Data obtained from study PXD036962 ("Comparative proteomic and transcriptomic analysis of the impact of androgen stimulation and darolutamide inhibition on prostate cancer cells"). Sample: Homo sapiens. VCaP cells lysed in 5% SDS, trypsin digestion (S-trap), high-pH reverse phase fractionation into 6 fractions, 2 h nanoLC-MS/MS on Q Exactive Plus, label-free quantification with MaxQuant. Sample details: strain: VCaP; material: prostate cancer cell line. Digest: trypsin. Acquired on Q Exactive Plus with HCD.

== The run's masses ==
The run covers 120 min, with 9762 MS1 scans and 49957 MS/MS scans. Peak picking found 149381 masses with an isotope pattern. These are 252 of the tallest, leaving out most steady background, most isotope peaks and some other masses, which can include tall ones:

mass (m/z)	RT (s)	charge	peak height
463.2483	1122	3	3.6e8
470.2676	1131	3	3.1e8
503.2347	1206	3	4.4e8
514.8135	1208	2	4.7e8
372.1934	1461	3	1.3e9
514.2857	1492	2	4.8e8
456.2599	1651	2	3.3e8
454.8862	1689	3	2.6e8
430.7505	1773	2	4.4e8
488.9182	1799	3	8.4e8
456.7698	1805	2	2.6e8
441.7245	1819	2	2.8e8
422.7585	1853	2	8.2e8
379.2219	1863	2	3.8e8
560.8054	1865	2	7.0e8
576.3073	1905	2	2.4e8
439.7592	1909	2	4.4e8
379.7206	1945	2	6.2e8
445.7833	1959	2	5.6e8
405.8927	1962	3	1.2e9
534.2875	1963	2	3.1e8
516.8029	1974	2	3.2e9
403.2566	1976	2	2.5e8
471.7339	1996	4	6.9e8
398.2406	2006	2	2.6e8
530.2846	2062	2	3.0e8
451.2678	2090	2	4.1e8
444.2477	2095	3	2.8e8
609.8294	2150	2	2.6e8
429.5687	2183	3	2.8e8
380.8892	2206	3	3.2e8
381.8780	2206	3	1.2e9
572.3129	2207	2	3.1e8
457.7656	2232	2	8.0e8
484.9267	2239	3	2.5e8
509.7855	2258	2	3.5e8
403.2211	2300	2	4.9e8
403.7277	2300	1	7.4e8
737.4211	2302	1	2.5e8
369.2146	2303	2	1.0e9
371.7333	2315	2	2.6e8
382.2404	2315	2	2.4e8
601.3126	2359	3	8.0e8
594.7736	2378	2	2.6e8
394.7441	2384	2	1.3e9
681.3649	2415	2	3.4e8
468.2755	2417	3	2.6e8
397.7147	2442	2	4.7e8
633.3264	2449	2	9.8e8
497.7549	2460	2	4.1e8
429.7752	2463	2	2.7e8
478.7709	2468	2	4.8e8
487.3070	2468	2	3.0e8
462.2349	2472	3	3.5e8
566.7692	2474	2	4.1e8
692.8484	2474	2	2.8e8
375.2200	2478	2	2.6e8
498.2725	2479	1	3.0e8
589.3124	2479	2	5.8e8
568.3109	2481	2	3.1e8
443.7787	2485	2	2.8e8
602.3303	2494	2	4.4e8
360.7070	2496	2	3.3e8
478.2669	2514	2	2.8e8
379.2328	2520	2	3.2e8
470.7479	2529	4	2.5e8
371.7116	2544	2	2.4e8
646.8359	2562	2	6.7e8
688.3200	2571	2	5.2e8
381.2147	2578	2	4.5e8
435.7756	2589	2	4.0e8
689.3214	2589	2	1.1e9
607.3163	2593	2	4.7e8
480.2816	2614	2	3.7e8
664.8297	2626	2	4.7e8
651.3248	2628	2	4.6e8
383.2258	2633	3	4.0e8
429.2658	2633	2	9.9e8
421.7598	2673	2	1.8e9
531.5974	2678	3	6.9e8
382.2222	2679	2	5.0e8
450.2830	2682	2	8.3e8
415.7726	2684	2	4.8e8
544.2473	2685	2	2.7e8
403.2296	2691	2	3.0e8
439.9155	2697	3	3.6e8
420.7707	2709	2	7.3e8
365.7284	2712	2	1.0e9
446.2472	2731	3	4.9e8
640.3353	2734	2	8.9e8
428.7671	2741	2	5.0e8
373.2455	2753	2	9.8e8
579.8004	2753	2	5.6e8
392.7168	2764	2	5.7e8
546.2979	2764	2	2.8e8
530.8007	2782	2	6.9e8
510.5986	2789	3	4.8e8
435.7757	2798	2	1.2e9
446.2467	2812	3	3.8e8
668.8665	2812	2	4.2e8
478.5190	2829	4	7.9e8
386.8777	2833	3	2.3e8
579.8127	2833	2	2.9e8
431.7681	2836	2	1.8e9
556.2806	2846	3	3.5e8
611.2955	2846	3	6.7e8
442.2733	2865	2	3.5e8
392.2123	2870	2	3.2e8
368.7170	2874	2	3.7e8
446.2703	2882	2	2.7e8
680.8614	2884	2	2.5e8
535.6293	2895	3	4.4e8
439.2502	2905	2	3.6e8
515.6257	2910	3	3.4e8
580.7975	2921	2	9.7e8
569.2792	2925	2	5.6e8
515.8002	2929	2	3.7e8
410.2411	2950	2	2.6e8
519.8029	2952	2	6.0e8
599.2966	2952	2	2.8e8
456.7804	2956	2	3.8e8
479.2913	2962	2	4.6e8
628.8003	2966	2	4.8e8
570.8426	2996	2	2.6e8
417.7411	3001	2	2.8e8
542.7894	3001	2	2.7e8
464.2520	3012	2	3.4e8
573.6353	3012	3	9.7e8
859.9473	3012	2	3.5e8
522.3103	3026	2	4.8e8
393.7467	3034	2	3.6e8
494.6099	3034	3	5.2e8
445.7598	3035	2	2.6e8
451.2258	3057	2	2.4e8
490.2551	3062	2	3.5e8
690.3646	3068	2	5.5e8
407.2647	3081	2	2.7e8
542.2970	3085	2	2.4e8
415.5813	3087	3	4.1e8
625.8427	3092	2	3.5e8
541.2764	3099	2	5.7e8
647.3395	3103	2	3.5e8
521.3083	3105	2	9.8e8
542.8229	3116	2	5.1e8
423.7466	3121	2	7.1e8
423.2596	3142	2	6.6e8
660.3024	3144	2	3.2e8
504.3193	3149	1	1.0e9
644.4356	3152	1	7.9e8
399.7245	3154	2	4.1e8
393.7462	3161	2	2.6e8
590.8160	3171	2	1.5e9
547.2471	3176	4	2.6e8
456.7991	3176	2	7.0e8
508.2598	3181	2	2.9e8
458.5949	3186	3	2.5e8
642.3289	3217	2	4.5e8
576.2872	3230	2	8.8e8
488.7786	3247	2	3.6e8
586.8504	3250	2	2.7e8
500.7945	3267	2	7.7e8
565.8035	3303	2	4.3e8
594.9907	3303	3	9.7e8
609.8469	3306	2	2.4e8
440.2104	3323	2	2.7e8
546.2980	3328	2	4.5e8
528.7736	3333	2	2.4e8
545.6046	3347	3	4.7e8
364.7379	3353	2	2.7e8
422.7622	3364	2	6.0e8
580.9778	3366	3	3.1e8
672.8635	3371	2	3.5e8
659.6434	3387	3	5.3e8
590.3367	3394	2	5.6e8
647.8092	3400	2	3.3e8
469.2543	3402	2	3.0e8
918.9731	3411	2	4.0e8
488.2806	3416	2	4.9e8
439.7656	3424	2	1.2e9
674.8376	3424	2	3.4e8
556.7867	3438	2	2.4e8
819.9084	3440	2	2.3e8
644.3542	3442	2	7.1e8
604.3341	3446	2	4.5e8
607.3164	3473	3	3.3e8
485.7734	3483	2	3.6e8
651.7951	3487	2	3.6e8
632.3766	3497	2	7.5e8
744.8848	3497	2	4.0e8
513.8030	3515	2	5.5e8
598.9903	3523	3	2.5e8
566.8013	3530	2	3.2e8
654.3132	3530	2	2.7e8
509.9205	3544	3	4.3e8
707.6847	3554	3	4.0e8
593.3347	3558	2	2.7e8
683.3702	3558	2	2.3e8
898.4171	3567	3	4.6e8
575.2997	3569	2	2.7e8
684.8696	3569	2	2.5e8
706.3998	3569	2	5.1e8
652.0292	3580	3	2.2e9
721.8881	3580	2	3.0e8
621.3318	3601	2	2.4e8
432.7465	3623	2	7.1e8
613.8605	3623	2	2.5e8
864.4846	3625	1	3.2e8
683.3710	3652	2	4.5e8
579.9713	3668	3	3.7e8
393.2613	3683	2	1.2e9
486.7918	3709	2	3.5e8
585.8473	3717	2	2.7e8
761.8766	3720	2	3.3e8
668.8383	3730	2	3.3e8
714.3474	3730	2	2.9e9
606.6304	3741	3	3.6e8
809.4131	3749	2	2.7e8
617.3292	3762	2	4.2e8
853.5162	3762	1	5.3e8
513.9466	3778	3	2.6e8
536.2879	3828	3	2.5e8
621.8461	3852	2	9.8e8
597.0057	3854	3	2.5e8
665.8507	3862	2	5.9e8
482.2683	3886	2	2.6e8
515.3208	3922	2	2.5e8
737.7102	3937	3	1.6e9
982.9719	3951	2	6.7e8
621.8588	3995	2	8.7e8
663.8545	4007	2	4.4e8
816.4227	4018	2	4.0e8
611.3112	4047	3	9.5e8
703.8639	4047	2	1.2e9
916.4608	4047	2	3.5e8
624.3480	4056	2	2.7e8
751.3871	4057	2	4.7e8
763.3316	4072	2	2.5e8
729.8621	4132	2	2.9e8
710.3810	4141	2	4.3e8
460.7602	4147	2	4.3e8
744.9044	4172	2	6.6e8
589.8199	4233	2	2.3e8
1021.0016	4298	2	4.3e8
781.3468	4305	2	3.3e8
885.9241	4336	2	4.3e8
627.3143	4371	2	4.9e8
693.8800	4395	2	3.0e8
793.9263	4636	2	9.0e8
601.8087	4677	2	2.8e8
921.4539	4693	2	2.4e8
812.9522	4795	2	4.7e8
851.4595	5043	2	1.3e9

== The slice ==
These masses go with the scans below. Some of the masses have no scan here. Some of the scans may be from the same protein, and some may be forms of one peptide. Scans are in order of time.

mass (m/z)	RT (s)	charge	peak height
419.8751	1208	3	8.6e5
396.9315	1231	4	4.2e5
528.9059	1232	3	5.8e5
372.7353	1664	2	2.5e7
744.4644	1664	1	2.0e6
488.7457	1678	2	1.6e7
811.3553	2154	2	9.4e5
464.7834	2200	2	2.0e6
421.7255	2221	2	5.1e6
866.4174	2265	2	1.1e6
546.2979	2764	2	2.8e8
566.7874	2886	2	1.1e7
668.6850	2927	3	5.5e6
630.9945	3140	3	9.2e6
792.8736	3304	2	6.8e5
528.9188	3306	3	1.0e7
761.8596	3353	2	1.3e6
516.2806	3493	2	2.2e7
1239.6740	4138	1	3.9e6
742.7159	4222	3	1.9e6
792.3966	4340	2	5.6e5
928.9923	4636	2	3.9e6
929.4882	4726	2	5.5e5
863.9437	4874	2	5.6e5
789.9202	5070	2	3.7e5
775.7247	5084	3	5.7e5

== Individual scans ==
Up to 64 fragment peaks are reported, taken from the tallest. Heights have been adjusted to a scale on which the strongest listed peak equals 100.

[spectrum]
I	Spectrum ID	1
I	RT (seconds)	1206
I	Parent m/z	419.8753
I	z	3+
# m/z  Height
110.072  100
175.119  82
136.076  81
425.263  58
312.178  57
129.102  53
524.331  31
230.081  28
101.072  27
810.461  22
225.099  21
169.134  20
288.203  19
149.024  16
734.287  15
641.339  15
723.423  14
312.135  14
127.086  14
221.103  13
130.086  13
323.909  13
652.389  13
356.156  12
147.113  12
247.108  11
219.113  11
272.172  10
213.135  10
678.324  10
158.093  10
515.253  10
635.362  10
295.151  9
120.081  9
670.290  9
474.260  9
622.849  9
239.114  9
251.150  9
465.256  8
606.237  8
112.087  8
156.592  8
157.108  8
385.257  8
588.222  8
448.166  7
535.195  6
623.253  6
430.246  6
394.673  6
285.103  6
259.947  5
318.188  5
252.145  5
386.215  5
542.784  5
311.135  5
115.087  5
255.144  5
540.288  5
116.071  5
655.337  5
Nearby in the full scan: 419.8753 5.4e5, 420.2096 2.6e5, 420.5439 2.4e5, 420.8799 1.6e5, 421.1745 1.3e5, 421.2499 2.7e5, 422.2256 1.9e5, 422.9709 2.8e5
Peaks accounted for: 101.072 [immonium Q], 110.072 [immonium H], 112.087 [immonium R-NH3], 136.076 [immonium Y], 156.592 [y2^2], 157.108 [y1-H2O], 158.093 [y1-NH3], 175.119 [y1], 213.135 [y3^2], 225.099 [internal-HS], 247.108 [b2-CH4SO], 251.150 [internal-IH], 285.103 [internal-M(ox)H], 295.151 [y2-NH3], 312.178 [y2], 318.188 [y5-NH3^2], 425.263 [y3], 448.166 [b3], 465.256 [y8-H2O^2], 474.260 [y8^2], 524.331 [y4], 535.195 [b4], 588.222 [b5-H2O], 606.237 [b5], 635.362 [y5-NH3], 652.389 [y5], 670.290 [b6-CH4SO], 723.423 [y6], 734.287 [b6], 810.461 [y7]
Potential peptides:
1. YM(ox)HSAQVIHR	90%
From: Mitogen-activated protein kinase 7 (MAPK7, Q13164)

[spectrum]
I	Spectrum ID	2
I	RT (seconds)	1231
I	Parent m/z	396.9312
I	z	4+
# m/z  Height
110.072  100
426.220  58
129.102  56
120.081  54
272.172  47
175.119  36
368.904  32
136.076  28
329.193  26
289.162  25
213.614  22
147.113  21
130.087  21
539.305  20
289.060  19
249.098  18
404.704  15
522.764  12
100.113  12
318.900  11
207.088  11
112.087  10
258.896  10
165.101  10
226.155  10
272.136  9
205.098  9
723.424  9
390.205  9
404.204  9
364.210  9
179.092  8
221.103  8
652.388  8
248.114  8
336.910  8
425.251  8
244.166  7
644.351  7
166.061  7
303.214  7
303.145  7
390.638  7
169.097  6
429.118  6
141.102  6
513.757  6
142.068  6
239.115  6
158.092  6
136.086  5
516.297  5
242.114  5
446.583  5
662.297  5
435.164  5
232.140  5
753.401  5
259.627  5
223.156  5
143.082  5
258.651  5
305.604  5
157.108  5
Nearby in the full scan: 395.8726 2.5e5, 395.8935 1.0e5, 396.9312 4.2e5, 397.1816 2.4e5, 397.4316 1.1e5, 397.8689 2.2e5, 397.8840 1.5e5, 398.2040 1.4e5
Peaks accounted for: 110.072 [immonium H], 112.087 [immonium R-NH3], 157.108 [y1-H2O], 158.092 [y1-NH3], 175.119 [y1], 213.614 [y3^2], 272.136 [y2-NH3], 289.060 [b2], 289.162 [y2], 305.604 [b5-H2O^2], 426.220 [y3], 539.305 [y4], 652.388 [y5], 723.424 [y6]
Potential peptides:
1. C(triox)HTTHSM(ox)ALIHNR	85%
2. something unlisted	15%
From: DNA replication licensing factor MCM4 (MCM4, P33991)

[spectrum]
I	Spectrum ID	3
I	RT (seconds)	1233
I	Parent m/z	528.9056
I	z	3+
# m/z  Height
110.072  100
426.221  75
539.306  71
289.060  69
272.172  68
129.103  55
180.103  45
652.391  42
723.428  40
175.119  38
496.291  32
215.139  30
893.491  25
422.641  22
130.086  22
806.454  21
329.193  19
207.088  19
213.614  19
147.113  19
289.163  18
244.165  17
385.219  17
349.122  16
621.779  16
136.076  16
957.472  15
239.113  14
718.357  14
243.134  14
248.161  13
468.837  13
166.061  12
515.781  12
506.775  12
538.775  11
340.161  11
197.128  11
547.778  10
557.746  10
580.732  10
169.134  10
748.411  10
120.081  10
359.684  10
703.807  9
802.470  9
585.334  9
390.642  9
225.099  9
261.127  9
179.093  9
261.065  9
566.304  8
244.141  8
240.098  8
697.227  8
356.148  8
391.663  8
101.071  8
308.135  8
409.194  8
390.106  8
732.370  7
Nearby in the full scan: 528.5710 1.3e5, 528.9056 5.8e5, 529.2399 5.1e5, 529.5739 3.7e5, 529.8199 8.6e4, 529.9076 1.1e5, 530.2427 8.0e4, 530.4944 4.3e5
The same neutral mass as scan 2, at another charge and at about the same time. Recurring here: scan 2's b2, y1, y2, y3, y3^2, y4, y5 and y6.
Peaks accounted for: 110.072 [immonium H], 175.119 [y1], 207.088 [internal-HS-H2O], 213.614 [y3^2], 225.099 [internal-HS], 239.113 [internal-HT], 261.065 [a2], 289.060 [b2], 289.163 [y2], 340.161 [internal-HTT], 349.122 [b6-H2O^2], 390.106 [b3], 409.194 [y3-NH3], 422.641 [b7-H2O^2], 426.221 [y3], 515.781 [y9-CH4SO^2], 538.775 [y9-H2O^2], 539.306 [y4], 547.778 [y9^2], 652.391 [y5], 723.428 [y6], 893.491 [y8-CH4SO]
Potential peptides:
1. C(triox)HTTHSM(ox)ALIHNR	85%
2. something unlisted	15%
From: DNA replication licensing factor MCM4 (MCM4, P33991)

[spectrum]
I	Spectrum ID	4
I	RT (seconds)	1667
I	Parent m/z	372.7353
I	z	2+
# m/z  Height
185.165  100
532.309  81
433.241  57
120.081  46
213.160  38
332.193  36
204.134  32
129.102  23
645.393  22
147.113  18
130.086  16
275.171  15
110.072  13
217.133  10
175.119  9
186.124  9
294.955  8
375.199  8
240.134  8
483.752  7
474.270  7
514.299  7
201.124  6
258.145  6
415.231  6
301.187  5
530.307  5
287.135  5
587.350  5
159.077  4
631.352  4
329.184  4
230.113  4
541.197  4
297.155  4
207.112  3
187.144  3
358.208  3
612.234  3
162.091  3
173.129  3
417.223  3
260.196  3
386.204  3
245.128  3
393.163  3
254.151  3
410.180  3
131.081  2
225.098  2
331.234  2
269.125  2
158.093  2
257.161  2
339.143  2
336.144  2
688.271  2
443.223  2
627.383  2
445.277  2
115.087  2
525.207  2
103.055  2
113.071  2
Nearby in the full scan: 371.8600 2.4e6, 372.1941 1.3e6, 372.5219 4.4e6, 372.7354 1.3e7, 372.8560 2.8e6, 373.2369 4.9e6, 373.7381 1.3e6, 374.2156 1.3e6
Peaks accounted for: 129.102 [y1-H2O], 130.086 [y1-NH3], 131.081 [internal-TG-CO], 147.113 [y1], 159.077 [internal-TG], 173.129 [internal-VT-CO], 185.165 [a2], 186.124 [y2-H2O], 201.124 [internal-VT], 204.134 [y2], 213.160 [b2], 230.113 [internal-TGA], 257.161 [y3-H2O], 258.145 [y3-NH3], 275.171 [y3], 287.135 [internal-TGAG], 329.184 [internal-VTGA], 332.193 [y4], 415.231 [y5-H2O], 433.241 [y5], 514.299 [y6-H2O], 532.309 [y6], 627.383 [y7-H2O], 645.393 [y7]
Potential peptides:
1. VLVTGAGK	99%
From: L-xylulose reductase (DCXR, Q7Z4W1)

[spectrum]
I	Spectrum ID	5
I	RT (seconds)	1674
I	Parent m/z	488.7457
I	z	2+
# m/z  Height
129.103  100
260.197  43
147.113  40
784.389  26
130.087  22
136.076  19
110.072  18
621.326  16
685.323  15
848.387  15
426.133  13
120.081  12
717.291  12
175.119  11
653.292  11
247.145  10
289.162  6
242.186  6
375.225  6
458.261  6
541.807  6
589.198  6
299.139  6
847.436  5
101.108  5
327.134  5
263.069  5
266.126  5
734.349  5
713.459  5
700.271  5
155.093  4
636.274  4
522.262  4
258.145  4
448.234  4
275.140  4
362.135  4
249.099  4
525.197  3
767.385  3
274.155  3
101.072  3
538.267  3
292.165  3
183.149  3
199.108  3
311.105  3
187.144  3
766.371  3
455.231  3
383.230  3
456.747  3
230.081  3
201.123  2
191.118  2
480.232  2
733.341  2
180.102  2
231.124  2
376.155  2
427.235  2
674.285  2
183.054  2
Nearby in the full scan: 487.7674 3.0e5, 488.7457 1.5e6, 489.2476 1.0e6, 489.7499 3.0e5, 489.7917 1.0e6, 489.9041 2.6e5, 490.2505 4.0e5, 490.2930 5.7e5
Peaks accounted for: 101.108 [a1], 129.103 [y1-H2O], 130.087 [y1-NH3], 136.076 [immonium Y], 147.113 [y1], 242.186 [y2-H2O], 260.197 [y2], 274.155 [b2-H2O], 275.140 [b2-NH3], 292.165 [b2], 375.225 [y3], 376.155 [internal-M(ox)DL], 426.133 [internal-YM(ox)D], 427.235 [a3], 455.231 [b3], 456.747 [precursor-CH4SO^2], 458.261 [y4-CH4SO], 480.232 [precursor-NH3^2], 522.262 [y4], 538.267 [b4-CH4SO], 589.198 [internal-YYM(ox)D], 621.326 [y5-CH4SO], 653.292 [b5-CH4SO], 685.323 [y5], 700.271 [b5-NH3], 717.291 [b5], 784.389 [y6-CH4SO], 848.387 [y6]
Potential peptides:
1. KYYM(ox)DLK	99%
From: Transcriptional activator protein Pur-alpha (PURA, Q00577)

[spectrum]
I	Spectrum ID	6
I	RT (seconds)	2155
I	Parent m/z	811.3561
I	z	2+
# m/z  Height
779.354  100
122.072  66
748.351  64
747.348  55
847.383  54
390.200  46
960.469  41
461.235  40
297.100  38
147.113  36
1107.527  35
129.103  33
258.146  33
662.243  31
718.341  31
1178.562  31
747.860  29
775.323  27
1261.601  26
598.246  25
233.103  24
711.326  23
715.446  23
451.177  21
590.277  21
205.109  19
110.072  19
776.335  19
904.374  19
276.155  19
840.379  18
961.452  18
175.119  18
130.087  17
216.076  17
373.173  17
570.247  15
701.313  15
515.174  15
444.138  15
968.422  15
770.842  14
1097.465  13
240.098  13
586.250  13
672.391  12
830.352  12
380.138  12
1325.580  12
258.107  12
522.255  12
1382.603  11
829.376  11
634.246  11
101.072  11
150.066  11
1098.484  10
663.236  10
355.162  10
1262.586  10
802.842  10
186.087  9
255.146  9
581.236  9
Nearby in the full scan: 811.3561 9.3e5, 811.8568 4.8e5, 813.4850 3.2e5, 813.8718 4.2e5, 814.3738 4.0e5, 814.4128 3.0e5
Peaks accounted for: 101.072 [immonium Q], 110.072 [immonium H], 129.103 [y1-H2O], 130.087 [y1-NH3], 147.113 [y1], 186.087 [internal-AN], 240.098 [internal-EQ-H2O], 258.107 [internal-EQ], 258.146 [y2-H2O], 276.155 [y2], 297.100 [b2], 373.173 [y3-NH3], 380.138 [b3-CH4SO], 390.200 [y3], 444.138 [b3], 451.177 [b4-CH4SO], 461.235 [y4], 515.174 [b4], 581.236 [b9^2], 590.277 [y5], 598.246 [b5-CH4SO], 634.246 [a5], 662.243 [b5], 701.313 [y6-NH3], 711.326 [b6-CH4SO], 718.341 [y6], 775.323 [b6], 779.354 [precursor-CH4SO^2], 802.842 [precursor-NH3^2], 829.376 [y7-H2O], 830.352 [y7-NH3], 847.383 [y7], 904.374 [b7], 960.469 [y8], 1097.465 [b9-CH4SO], 1107.527 [y9], 1178.562 [y10], 1261.601 [y11-CH4SO], 1325.580 [y11]
Potential peptides:
1. (fo)-HMM(ox)AFIEQEANEK	85%
2. something unlisted	15%
From: V-type proton ATPase subunit E 1 (ATP6V1E1, P36543) (or a close relative)

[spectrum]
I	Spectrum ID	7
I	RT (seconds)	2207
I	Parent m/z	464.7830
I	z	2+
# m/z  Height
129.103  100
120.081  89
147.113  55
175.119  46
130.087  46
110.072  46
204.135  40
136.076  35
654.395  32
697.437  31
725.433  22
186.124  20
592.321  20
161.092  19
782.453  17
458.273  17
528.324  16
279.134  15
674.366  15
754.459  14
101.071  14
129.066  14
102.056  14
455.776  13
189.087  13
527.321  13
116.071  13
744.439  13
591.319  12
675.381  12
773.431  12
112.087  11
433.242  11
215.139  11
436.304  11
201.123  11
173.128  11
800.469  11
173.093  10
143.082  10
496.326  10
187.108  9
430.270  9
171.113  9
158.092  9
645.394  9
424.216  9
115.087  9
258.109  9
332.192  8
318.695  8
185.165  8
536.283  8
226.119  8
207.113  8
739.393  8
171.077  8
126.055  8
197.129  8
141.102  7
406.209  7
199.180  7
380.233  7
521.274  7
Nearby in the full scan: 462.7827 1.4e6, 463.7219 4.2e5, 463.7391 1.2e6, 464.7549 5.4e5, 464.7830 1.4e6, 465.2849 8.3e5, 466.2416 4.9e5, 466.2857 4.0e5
Relative to scan 4, the neutral mass is about 184.10 Da heavier. The peaks in common include that scan's y1, y2, y4, y5 and y7.
Peaks accounted for: 112.087 [immonium R-NH3], 129.103 [y1-H2O], 130.087 [y1-NH3], 147.113 [y1], 186.124 [y2-H2O], 187.108 [y2-NH3], 204.135 [y2], 318.695 [b6-H2O^2], 332.192 [y4], 380.233 [b3-NH3], 433.242 [y5], 455.776 [precursor-H2O^2], 496.326 [b4], 645.394 [y7], 654.395 [b6], 697.437 [a7], 725.433 [b7], 754.459 [a8], 782.453 [b8]
Potential peptides:
1. (fo)-RVLVTGAGK	85%
2. something unlisted	15%
From: L-xylulose reductase (DCXR, Q7Z4W1)

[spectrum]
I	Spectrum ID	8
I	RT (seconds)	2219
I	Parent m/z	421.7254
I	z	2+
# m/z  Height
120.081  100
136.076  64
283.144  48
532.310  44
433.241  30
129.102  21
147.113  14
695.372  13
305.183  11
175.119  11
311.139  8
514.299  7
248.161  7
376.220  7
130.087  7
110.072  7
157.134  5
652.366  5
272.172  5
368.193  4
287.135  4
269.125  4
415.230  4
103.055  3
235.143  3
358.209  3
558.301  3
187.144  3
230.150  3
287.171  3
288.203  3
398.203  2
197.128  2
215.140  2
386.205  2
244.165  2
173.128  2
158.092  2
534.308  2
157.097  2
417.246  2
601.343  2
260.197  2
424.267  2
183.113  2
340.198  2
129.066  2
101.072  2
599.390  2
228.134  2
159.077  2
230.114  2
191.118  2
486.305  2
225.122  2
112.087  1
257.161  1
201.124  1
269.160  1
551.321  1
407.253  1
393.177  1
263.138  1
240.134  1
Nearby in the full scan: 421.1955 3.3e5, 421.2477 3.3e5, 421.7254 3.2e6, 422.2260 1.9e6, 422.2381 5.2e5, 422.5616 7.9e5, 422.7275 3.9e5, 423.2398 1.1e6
Peaks accounted for: 101.072 [internal-GA-CO], 120.081 [immonium F], 129.066 [internal-GA], 129.102 [y1-H2O], 130.087 [y1-NH3], 136.076 [immonium Y], 147.113 [y1], 157.097 [internal-VG], 159.077 [internal-GT], 228.134 [internal-VGA], 230.114 [internal-AGT], 230.150 [y2-H2O], 235.143 [internal-YV-CO], 248.161 [y2], 263.138 [internal-YV], 283.144 [a2], 287.135 [internal-GAGT], 287.171 [y3-H2O], 305.183 [y3], 311.139 [b2], 358.209 [y4-H2O], 376.220 [y4], 415.230 [y5-H2O], 433.241 [y5], 514.299 [y6-H2O], 532.310 [y6], 695.372 [y7]
Potential peptides:
1. FYVGAGTK	99%
From: V-type proton ATPase 116 kDa subunit a 2 (ATP6V0A2, Q9Y487)

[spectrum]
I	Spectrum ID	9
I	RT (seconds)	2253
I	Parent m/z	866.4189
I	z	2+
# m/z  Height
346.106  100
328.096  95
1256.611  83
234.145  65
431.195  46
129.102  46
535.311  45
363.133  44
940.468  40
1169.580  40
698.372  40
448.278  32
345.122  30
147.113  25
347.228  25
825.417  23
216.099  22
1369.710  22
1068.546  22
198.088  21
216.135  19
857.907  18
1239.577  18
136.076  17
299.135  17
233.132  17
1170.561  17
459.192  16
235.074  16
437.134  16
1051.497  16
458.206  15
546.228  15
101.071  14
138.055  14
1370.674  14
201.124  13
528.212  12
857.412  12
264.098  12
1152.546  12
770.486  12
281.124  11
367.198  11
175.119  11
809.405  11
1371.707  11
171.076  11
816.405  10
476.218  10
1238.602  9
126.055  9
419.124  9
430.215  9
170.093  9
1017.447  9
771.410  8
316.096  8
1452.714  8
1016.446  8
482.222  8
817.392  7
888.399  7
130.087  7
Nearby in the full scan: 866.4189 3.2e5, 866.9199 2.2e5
Peaks accounted for: 101.071 [a1], 129.102 [y1-H2O], 130.087 [y1-NH3], 136.076 [immonium Y], 147.113 [y1], 198.088 [b2-H2O], 201.124 [internal-IS], 216.099 [b2], 216.135 [y2-H2O], 234.145 [y2], 235.074 [internal-SM(ox)], 299.135 [b3-CH4SO], 345.122 [b3-H2O], 346.106 [b3-NH3], 347.228 [y3], 363.133 [b3], 448.278 [y4], 458.206 [b4-H2O], 459.192 [b4-NH3], 476.218 [b4], 535.311 [y5], 546.228 [b5-NH3], 698.372 [y6], 809.405 [y7-NH3], 857.412 [precursor-H2O^2], 857.907 [precursor-NH3^2], 888.399 [b8-H2O], 940.468 [y8], 1016.446 [b9-H2O], 1017.447 [b9-H2O 13C], 1051.497 [y9-NH3], 1152.546 [y10-NH3], 1169.580 [y10], 1238.602 [y11-H2O], 1239.577 [y11-NH3], 1256.611 [y11], 1369.710 [y12]
Potential peptides:
1. QSM(ox)ISTQNQYSTLSK	99%
From: Serine/threonine-protein kinase N2 (PKN2, Q16513)

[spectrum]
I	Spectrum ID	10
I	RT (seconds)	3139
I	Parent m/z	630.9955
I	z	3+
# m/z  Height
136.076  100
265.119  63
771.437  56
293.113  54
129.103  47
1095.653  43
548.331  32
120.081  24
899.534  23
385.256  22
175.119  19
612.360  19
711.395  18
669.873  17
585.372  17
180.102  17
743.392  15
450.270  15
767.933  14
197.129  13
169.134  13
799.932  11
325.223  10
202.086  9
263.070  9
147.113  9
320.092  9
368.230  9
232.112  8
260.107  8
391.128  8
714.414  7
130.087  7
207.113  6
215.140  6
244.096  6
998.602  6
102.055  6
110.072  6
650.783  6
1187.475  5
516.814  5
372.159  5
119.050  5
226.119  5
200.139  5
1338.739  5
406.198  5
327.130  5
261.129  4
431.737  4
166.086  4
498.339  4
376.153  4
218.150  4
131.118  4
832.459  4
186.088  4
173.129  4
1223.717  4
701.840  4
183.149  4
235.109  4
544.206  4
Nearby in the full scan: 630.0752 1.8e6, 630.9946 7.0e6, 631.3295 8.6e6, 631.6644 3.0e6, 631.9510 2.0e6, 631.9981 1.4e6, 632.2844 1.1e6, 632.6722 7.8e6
Peaks accounted for: 102.055 [immonium E], 136.076 [immonium Y], 169.134 [internal-PV-CO], 175.119 [y1], 197.129 [internal-PV], 226.119 [internal-GAP], 261.129 [internal-IM(ox)], 263.070 [internal-M(ox)D], 265.119 [a2], 293.113 [b2], 320.092 [internal-M(ox)DG], 325.223 [internal-PVK], 368.230 [y3-NH3], 376.153 [internal-IM(ox)D], 385.256 [y3], 391.128 [internal-M(ox)DGA], 406.198 [b3], 450.270 [y8^2], 498.339 [y4], 548.331 [y10^2], 585.372 [y5], 612.360 [y12^2], 669.873 [y13^2], 711.395 [y14-CH4SO^2], 714.414 [y6], 743.392 [y14^2], 767.933 [y15-CH4SO^2], 771.437 [y7], 799.932 [y15^2], 899.534 [y8], 998.602 [y9], 1095.653 [y10], 1223.717 [y12], 1338.739 [y13]
Potential peptides:
1. YEIM(ox)DGAPVKGESIPIR	99%
From: Vacuolar protein sorting-associated protein 26A (VPS26A, O75436)

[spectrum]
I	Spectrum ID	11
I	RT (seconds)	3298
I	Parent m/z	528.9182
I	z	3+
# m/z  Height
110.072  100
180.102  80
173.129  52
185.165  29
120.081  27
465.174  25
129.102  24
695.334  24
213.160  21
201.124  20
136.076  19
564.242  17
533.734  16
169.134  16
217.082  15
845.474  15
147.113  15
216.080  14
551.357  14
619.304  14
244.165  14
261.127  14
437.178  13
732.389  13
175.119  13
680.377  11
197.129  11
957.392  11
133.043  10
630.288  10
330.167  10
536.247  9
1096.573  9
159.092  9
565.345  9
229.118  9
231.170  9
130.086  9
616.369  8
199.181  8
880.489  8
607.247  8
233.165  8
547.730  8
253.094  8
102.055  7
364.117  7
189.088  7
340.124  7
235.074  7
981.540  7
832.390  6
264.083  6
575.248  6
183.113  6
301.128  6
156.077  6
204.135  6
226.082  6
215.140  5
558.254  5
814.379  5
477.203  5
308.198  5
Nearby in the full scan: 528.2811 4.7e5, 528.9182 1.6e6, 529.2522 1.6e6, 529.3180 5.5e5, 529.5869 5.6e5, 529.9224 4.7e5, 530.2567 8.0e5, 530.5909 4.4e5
Peaks accounted for: 102.055 [immonium E], 110.072 [immonium H], 136.076 [immonium Y], 197.129 [b2-CH4SO], 213.160 [y2-H2O], 231.170 [y2], 261.127 [b2], 330.167 [internal-SEL], 364.117 [internal-M(ox)SE], 465.174 [internal-HPDD], 477.203 [b4], 564.242 [internal-PDDHV], 619.304 [y10^2], 695.334 [y6], 814.379 [y7-H2O], 832.390 [y7]
Potential peptides:
1. LM(ox)SELYHPDDHVL	99%
From: Translation initiation factor eIF2B subunit beta (EIF2B2, P49770)

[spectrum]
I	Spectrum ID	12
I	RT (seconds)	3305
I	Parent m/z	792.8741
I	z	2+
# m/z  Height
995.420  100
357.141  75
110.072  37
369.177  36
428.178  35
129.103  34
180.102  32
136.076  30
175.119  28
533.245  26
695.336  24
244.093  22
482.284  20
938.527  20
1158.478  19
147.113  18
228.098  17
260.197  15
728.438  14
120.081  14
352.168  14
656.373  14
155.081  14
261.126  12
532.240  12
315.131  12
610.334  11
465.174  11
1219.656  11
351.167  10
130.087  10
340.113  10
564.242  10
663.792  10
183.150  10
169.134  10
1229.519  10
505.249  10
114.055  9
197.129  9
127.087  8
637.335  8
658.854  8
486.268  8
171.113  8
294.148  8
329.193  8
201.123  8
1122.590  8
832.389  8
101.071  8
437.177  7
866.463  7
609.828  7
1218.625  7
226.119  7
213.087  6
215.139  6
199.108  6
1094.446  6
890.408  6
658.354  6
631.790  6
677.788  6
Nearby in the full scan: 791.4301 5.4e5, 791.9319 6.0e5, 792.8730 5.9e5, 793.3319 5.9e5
Same neutral mass as scan 11, at another charge and at about the same time. Shared peaks include scan 11's b2, y6 and y7.
Peaks accounted for: 110.072 [immonium H], 136.076 [immonium Y], 197.129 [b2-CH4SO], 261.126 [b2], 677.788 [b11^2], 695.336 [y6], 832.389 [y7], 890.408 [b7]
Potential peptides:
1. LM(ox)SELYHPDDHVL	90%
From: Translation initiation factor eIF2B subunit beta (EIF2B2, P49770)

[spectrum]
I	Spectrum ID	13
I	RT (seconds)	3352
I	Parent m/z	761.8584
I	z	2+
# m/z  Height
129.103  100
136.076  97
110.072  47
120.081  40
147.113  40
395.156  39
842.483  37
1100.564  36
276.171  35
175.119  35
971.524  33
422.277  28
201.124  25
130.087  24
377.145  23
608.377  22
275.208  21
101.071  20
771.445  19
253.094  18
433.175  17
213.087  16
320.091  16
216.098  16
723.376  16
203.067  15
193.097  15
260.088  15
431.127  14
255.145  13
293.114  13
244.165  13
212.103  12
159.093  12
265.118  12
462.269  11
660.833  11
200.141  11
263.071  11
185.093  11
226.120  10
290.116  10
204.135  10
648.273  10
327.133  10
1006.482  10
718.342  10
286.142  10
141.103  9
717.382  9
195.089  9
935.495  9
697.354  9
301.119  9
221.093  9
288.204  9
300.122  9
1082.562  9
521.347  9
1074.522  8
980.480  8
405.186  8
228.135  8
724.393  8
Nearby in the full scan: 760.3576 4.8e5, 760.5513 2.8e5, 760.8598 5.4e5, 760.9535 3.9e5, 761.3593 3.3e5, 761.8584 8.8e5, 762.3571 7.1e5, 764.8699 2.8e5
Peaks accounted for: 120.081 [immonium F], 129.103 [y1-H2O], 130.087 [y1-NH3], 136.076 [immonium Y], 147.113 [y1], 203.067 [b2], 260.088 [b3], 275.208 [y2], 422.277 [y3], 462.269 [internal-SVFK], 521.347 [y4], 608.377 [y5], 660.833 [y11^2], 718.342 [y12^2], 771.445 [y6], 842.483 [y7], 971.524 [y8], 1082.562 [y9-H2O], 1100.564 [y9]
Potential peptides:
1. SN(deam)GYEEAYSVFKK	99%
From: Platelet-activating factor acetylhydrolase IB subunit beta (PAFAH1B1, P43034)

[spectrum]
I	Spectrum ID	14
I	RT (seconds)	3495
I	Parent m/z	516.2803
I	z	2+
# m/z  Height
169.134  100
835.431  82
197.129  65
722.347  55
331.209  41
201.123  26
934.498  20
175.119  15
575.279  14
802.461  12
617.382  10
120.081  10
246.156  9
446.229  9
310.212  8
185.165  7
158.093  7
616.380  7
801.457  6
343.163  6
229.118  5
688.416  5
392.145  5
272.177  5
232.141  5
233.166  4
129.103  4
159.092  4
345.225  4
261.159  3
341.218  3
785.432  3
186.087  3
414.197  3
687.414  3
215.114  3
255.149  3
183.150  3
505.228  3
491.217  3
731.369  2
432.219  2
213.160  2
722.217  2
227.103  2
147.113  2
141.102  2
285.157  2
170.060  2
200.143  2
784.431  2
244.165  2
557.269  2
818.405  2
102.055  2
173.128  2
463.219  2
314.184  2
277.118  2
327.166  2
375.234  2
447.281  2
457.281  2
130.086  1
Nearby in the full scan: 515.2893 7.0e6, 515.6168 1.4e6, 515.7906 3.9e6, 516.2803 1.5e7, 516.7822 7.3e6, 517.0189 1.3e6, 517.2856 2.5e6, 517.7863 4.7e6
Peaks accounted for: 102.055 [immonium E], 120.081 [immonium F], 158.093 [y1-NH3], 169.134 [a2], 175.119 [y1], 185.165 [internal-VI-CO], 197.129 [b2], 213.160 [internal-VI], 215.114 [y2-NH3], 232.141 [y2], 233.166 [internal-IF-CO], 261.159 [internal-IF], 277.118 [internal-FE], 310.212 [b3], 314.184 [y3-NH3], 331.209 [y3], 392.145 [internal-FED], 457.281 [b4], 491.217 [internal-FEDV], 505.228 [internal-IFED], 557.269 [y5-H2O], 575.279 [y5], 722.347 [y6], 818.405 [y7-NH3], 835.431 [y7], 934.498 [y8]
Potential peptides:
1. PVIFEDVGR	99%
From: Mitochondrial-processing peptidase subunit alpha (PMPCA, Q10713)

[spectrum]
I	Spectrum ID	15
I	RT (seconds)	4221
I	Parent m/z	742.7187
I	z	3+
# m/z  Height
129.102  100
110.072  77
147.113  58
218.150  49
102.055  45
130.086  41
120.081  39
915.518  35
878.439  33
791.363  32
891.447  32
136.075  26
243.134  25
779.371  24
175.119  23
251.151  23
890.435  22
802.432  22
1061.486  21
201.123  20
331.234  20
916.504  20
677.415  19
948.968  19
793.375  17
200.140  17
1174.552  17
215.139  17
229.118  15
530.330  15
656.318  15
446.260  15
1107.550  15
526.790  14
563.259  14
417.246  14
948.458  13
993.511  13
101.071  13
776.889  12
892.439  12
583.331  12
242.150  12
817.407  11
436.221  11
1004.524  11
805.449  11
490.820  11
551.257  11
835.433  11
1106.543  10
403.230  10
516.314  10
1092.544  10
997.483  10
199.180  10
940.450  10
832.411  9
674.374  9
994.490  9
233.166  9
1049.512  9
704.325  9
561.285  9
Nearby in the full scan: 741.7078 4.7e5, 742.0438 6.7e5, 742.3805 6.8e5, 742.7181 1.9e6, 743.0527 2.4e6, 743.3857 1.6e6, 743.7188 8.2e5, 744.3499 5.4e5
Peaks accounted for: 101.071 [immonium Q], 102.055 [immonium E], 110.072 [immonium H], 129.102 [y1-H2O], 130.086 [y1-NH3], 147.113 [y1], 200.140 [b2], 201.123 [y2-NH3], 218.150 [y2], 331.234 [y3], 446.260 [y4], 526.790 [y9^2], 561.285 [y5], 583.331 [y10^2], 656.318 [b11^2], 674.374 [y6], 704.325 [b6], 776.889 [b13^2], 802.432 [y7], 817.407 [b7], 915.518 [y8], 948.458 [b16^2], 948.968 [b16^2 13C], 997.483 [b9-CH4SO], 1049.512 [y18^2], 1061.486 [b9], 1174.552 [b10]
Potential peptides:
1. KAM(ox)EVEIEDLHLQIDDIAK	99%
From: Unconventional myosin-XVIIIa (MYO18A, Q92614)

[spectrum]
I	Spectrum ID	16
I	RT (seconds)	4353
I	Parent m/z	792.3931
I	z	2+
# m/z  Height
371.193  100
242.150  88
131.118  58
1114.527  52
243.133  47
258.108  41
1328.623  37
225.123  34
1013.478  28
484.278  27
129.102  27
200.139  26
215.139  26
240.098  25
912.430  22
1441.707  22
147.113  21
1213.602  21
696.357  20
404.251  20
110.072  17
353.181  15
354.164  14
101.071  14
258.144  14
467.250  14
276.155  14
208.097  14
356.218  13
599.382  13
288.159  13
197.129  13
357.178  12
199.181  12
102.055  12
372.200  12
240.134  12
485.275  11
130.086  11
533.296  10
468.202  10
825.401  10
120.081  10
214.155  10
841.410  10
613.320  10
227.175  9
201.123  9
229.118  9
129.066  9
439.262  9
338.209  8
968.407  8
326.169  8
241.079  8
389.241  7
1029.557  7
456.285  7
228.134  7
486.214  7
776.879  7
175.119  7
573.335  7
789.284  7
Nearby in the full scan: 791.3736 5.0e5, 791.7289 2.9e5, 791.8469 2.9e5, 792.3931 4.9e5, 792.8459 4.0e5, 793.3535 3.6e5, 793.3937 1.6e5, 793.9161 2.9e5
Peaks accounted for: 102.055 [immonium E], 110.072 [immonium H], 120.081 [immonium F], 129.102 [y1-H2O], 130.086 [y1-NH3], 147.113 [y1], 258.144 [y2-H2O], 276.155 [y2], 389.241 [y3], 599.382 [y5], 789.284 [b6]
Potential peptides:
1. (ac)-M(ox)HDAFEPVPILEK	90%
From: Vam6/Vps39-like protein (VPS39, Q96JC1)

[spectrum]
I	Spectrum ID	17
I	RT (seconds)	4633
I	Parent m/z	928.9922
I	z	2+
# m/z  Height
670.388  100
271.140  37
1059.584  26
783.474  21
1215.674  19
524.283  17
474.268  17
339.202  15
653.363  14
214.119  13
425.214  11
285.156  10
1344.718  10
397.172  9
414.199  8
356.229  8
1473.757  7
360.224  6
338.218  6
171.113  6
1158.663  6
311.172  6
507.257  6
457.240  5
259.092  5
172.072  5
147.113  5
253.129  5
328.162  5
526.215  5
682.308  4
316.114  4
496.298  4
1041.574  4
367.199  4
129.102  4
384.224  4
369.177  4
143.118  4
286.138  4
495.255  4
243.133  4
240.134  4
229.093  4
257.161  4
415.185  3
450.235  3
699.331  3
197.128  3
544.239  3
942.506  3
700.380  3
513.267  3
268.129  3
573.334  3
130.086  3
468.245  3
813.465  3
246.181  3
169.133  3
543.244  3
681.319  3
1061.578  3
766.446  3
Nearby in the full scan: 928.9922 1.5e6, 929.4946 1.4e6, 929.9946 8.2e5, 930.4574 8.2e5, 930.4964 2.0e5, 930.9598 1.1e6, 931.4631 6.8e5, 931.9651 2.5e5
Peaks accounted for: 129.102 [y1-H2O], 130.086 [y1-NH3], 143.118 [internal-GL-CO], 147.113 [y1], 169.133 [internal-PV-CO], 171.113 [internal-GL], 172.072 [internal-NG], 197.128 [internal-PV], 214.119 [b2], 229.093 [internal-NN], 243.133 [internal-LE], 246.181 [y2], 253.129 [b3-H2O], 259.092 [internal-EE], 268.129 [internal-EGV-H2O], 271.140 [b3], 285.156 [internal-NGL], 286.138 [internal-EGV], 311.172 [internal-PVN], 316.114 [internal-EEG], 328.162 [internal-VNN], 356.229 [a4], 360.224 [y3], 367.199 [b4-NH3], 384.224 [b4], 414.199 [internal-NGLE], 415.185 [internal-EEGV], 425.214 [internal-PVNN], 457.240 [y4-NH3], 474.268 [y4], 495.255 [b5-H2O], 513.267 [b5], 524.283 [internal-PVNNV], 573.334 [y5], 653.363 [y6-NH3], 670.388 [y6], 681.319 [b7-H2O], 682.308 [b7-NH3], 699.331 [b7], 766.446 [y7-NH3], 783.474 [y7], 1041.574 [y9-H2O], 1059.584 [y9], 1215.674 [y11], 1344.718 [y12], 1473.757 [y13]
Potential peptides:
1. VNGLEEGVEFLPVNNVK	99%
From: Suppressor of tumorigenicity 14 protein (ST14, Q9Y5Y6)

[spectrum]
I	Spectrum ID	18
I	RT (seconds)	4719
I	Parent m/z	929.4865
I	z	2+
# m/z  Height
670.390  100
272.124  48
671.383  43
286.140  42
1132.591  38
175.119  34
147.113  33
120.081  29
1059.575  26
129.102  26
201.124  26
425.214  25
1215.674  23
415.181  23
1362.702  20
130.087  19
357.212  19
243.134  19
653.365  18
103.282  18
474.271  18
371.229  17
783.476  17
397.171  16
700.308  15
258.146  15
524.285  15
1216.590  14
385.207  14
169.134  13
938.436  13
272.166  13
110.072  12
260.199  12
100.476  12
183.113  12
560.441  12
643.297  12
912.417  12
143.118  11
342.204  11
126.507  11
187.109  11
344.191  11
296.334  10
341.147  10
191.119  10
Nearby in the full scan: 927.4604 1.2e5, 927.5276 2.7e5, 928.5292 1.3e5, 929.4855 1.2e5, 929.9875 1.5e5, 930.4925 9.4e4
Compared with scan 17, the neutral mass is about 0.99 Da heavier. Shared peaks include scan 17's y1, y4, y6, y7, y9 and y11. Moved by the same mass: scan 17's b3 to 272.124, b4 to 385.207, b7 to 700.308.
Peaks accounted for: 120.081 [immonium F], 129.102 [y1-H2O], 130.087 [y1-NH3], 147.113 [y1], 187.109 [a2], 272.124 [b3], 286.140 [internal-N(deam)GL], 357.212 [a4], 385.207 [b4], 415.181 [internal-N(deam)GLE], 425.214 [internal-PVNN], 474.271 [y4], 524.285 [internal-PVNNV], 643.297 [b6], 653.365 [y6-NH3], 670.390 [y6], 700.308 [b7], 783.476 [y7], 1059.575 [y9], 1215.674 [y11]
Potential peptides:
1. VN(deam)GLEEGVEFLPVNNVK	98%
From: Suppressor of tumorigenicity 14 protein (ST14, Q9Y5Y6)

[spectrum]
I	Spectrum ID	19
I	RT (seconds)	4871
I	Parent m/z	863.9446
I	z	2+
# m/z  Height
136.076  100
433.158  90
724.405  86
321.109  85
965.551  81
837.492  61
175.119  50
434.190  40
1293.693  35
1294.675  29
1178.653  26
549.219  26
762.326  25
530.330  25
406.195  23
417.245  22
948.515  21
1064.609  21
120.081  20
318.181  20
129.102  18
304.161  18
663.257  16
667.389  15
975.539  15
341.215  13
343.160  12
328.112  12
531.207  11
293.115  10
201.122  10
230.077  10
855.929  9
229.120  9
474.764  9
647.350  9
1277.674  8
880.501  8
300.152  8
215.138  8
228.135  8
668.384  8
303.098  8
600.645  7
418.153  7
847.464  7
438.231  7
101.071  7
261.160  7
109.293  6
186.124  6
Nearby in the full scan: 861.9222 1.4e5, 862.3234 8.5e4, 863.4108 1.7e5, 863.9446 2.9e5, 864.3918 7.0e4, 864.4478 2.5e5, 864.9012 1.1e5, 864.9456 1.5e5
Peaks accounted for: 101.071 [immonium Q], 136.076 [immonium Y], 175.119 [y1], 201.122 [internal-LD-CO], 228.135 [internal-VQ], 229.120 [internal-LD], 230.077 [internal-DN], 293.115 [a2], 303.098 [b2-H2O], 304.161 [y2], 321.109 [b2], 343.160 [internal-LDN], 406.195 [a3], 417.245 [y3], 434.190 [b3], 474.764 [y8-NH3^2], 530.330 [y4], 531.207 [b4-H2O], 549.219 [b4], 647.350 [y11^2], 663.257 [b5], 667.389 [y5], 724.405 [y6], 762.326 [b6], 837.492 [y7], 948.515 [y8-NH3], 965.551 [y8], 1064.609 [y9], 1178.653 [y10], 1293.693 [y11]
Potential peptides:
1. (fo)-EYLDNVQLGHILER	90%
From: ATP-binding cassette sub-family D member 3 (ABCD3, P28288)

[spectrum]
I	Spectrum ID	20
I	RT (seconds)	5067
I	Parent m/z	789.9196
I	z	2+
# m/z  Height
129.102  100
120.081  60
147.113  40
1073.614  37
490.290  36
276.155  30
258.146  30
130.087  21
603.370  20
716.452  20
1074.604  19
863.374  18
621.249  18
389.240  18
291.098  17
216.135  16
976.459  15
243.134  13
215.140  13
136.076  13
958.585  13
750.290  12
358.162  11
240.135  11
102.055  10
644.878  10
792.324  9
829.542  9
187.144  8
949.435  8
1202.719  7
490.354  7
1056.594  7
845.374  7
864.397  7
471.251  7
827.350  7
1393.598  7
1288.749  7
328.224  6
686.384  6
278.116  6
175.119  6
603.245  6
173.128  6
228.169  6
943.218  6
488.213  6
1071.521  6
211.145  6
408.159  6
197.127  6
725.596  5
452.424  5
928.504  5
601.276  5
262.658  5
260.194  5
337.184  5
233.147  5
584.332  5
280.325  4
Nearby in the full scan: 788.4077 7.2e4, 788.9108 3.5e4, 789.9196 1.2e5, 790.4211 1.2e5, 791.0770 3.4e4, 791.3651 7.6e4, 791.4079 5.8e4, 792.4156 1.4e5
Peaks accounted for: 102.055 [immonium E], 120.081 [immonium F], 129.102 [y1-H2O], 130.087 [y1-NH3], 147.113 [y1], 187.144 [internal-LT-CO], 197.127 [internal-LT-H2O], 215.140 [internal-LT], 216.135 [internal-SK], 243.134 [internal-EI], 258.146 [y2-H2O], 276.155 [y2], 291.098 [b2], 328.224 [internal-LLT], 358.162 [internal-DEI], 389.240 [y3], 488.213 [b4-H2O], 490.290 [y4], 603.245 [b5-H2O], 603.370 [y5], 621.249 [b5], 644.878 [y11^2], 716.452 [y6], 750.290 [b6], 829.542 [y7], 845.374 [b7-H2O], 863.374 [b7], 958.585 [y8], 976.459 [b8], 1056.594 [y9-NH3], 1071.521 [b9-H2O], 1073.614 [y9], 1288.749 [y11]
Potential peptides:
1. (fo)-FDSKDEILLTLEK	90%
From: Mitochondrial-processing peptidase subunit alpha (PMPCA, Q10713)

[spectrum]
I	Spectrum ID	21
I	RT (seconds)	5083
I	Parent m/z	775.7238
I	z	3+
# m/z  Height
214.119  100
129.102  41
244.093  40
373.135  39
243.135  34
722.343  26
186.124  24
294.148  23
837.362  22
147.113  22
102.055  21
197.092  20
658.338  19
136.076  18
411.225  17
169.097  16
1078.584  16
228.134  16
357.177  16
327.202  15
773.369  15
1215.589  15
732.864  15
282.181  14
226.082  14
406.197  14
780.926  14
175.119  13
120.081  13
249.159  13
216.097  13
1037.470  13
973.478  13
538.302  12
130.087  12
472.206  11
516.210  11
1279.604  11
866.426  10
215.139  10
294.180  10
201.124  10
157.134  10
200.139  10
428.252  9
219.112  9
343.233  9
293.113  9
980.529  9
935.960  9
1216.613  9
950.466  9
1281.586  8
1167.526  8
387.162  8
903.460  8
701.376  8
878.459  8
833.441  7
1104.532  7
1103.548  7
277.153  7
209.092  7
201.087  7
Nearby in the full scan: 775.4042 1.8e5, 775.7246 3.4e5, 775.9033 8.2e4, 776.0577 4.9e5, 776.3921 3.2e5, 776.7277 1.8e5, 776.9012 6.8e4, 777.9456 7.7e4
Peaks accounted for: 102.055 [immonium E], 129.102 [y1-H2O], 130.087 [y1-NH3], 136.076 [immonium Y], 147.113 [y1], 186.124 [a2], 197.092 [b2-NH3], 214.119 [b2], 294.148 [y2], 327.202 [b3], 343.233 [y3-CH4SO], 357.177 [internal-NLE], 406.197 [internal-LEY], 428.252 [internal-LEGK], 658.338 [y6-CH4SO], 722.343 [y6], 732.864 [y13^2], 773.369 [y7-CH4SO], 837.362 [y7], 950.466 [y8], 973.478 [y9-CH4SO], 1037.470 [y9], 1104.532 [y19-H2O^2], 1279.604 [y11]
Potential peptides:
1. VNLEYLEGKLESLDGEELM(ox)K	99%
From: Armadillo-like helical domain-containing protein 3 (ARMH3, Q5T2E6)

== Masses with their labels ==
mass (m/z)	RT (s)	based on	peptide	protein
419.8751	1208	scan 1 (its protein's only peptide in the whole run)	YM(ox)HSAQVIHR	MAPK7 (rests on one peptide)
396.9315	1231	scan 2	C(triox)HTTHSM(ox)ALIHNR	MCM4
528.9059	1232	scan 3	C(triox)HTTHSM(ox)ALIHNR	MCM4
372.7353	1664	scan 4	VLVTGAGK	DCXR
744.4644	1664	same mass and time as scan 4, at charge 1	VLVTGAGK	DCXR
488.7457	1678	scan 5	KYYM(ox)DLK	PURA
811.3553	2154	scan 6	(fo)-HMM(ox)AFIEQEANEK	ATP6V1E1 (or a close relative)
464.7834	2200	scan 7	(fo)-RVLVTGAGK	DCXR
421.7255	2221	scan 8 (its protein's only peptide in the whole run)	FYVGAGTK	ATP6V0A2 (rests on one peptide)
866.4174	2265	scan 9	QSM(ox)ISTQNQYSTLSK	PKN2
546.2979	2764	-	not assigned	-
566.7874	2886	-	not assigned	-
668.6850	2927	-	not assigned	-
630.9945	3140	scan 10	YEIM(ox)DGAPVKGESIPIR	VPS26A
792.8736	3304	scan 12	LM(ox)SELYHPDDHVL	EIF2B2
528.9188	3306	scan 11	LM(ox)SELYHPDDHVL	EIF2B2
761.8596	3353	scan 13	SN(deam)GYEEAYSVFKK	PAFAH1B1
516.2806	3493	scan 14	PVIFEDVGR	PMPCA
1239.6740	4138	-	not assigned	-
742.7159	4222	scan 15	KAM(ox)EVEIEDLHLQIDDIAK	MYO18A
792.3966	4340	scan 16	(ac)-M(ox)HDAFEPVPILEK	VPS39
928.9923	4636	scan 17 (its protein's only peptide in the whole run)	VNGLEEGVEFLPVNNVK	ST14 (rests on one peptide)
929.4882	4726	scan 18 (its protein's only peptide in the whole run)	VN(deam)GLEEGVEFLPVNNVK	ST14 (rests on one peptide)
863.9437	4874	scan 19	(fo)-EYLDNVQLGHILER	ABCD3
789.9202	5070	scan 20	(fo)-FDSKDEILLTLEK	PMPCA
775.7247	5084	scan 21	VNLEYLEGKLESLDGEELM(ox)K	ARMH3

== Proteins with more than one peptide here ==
- Scans 4 and 7: 2 peptides of L-xylulose reductase (DCXR, Q7Z4W1). These scans cover residues 9-17 of its 244 residues.
- Scans 14 and 20: 2 peptides of Mitochondrial-processing peptidase subunit alpha (PMPCA, Q10713). These scans cover residues 123-135 and 443-451 of its 525 residues.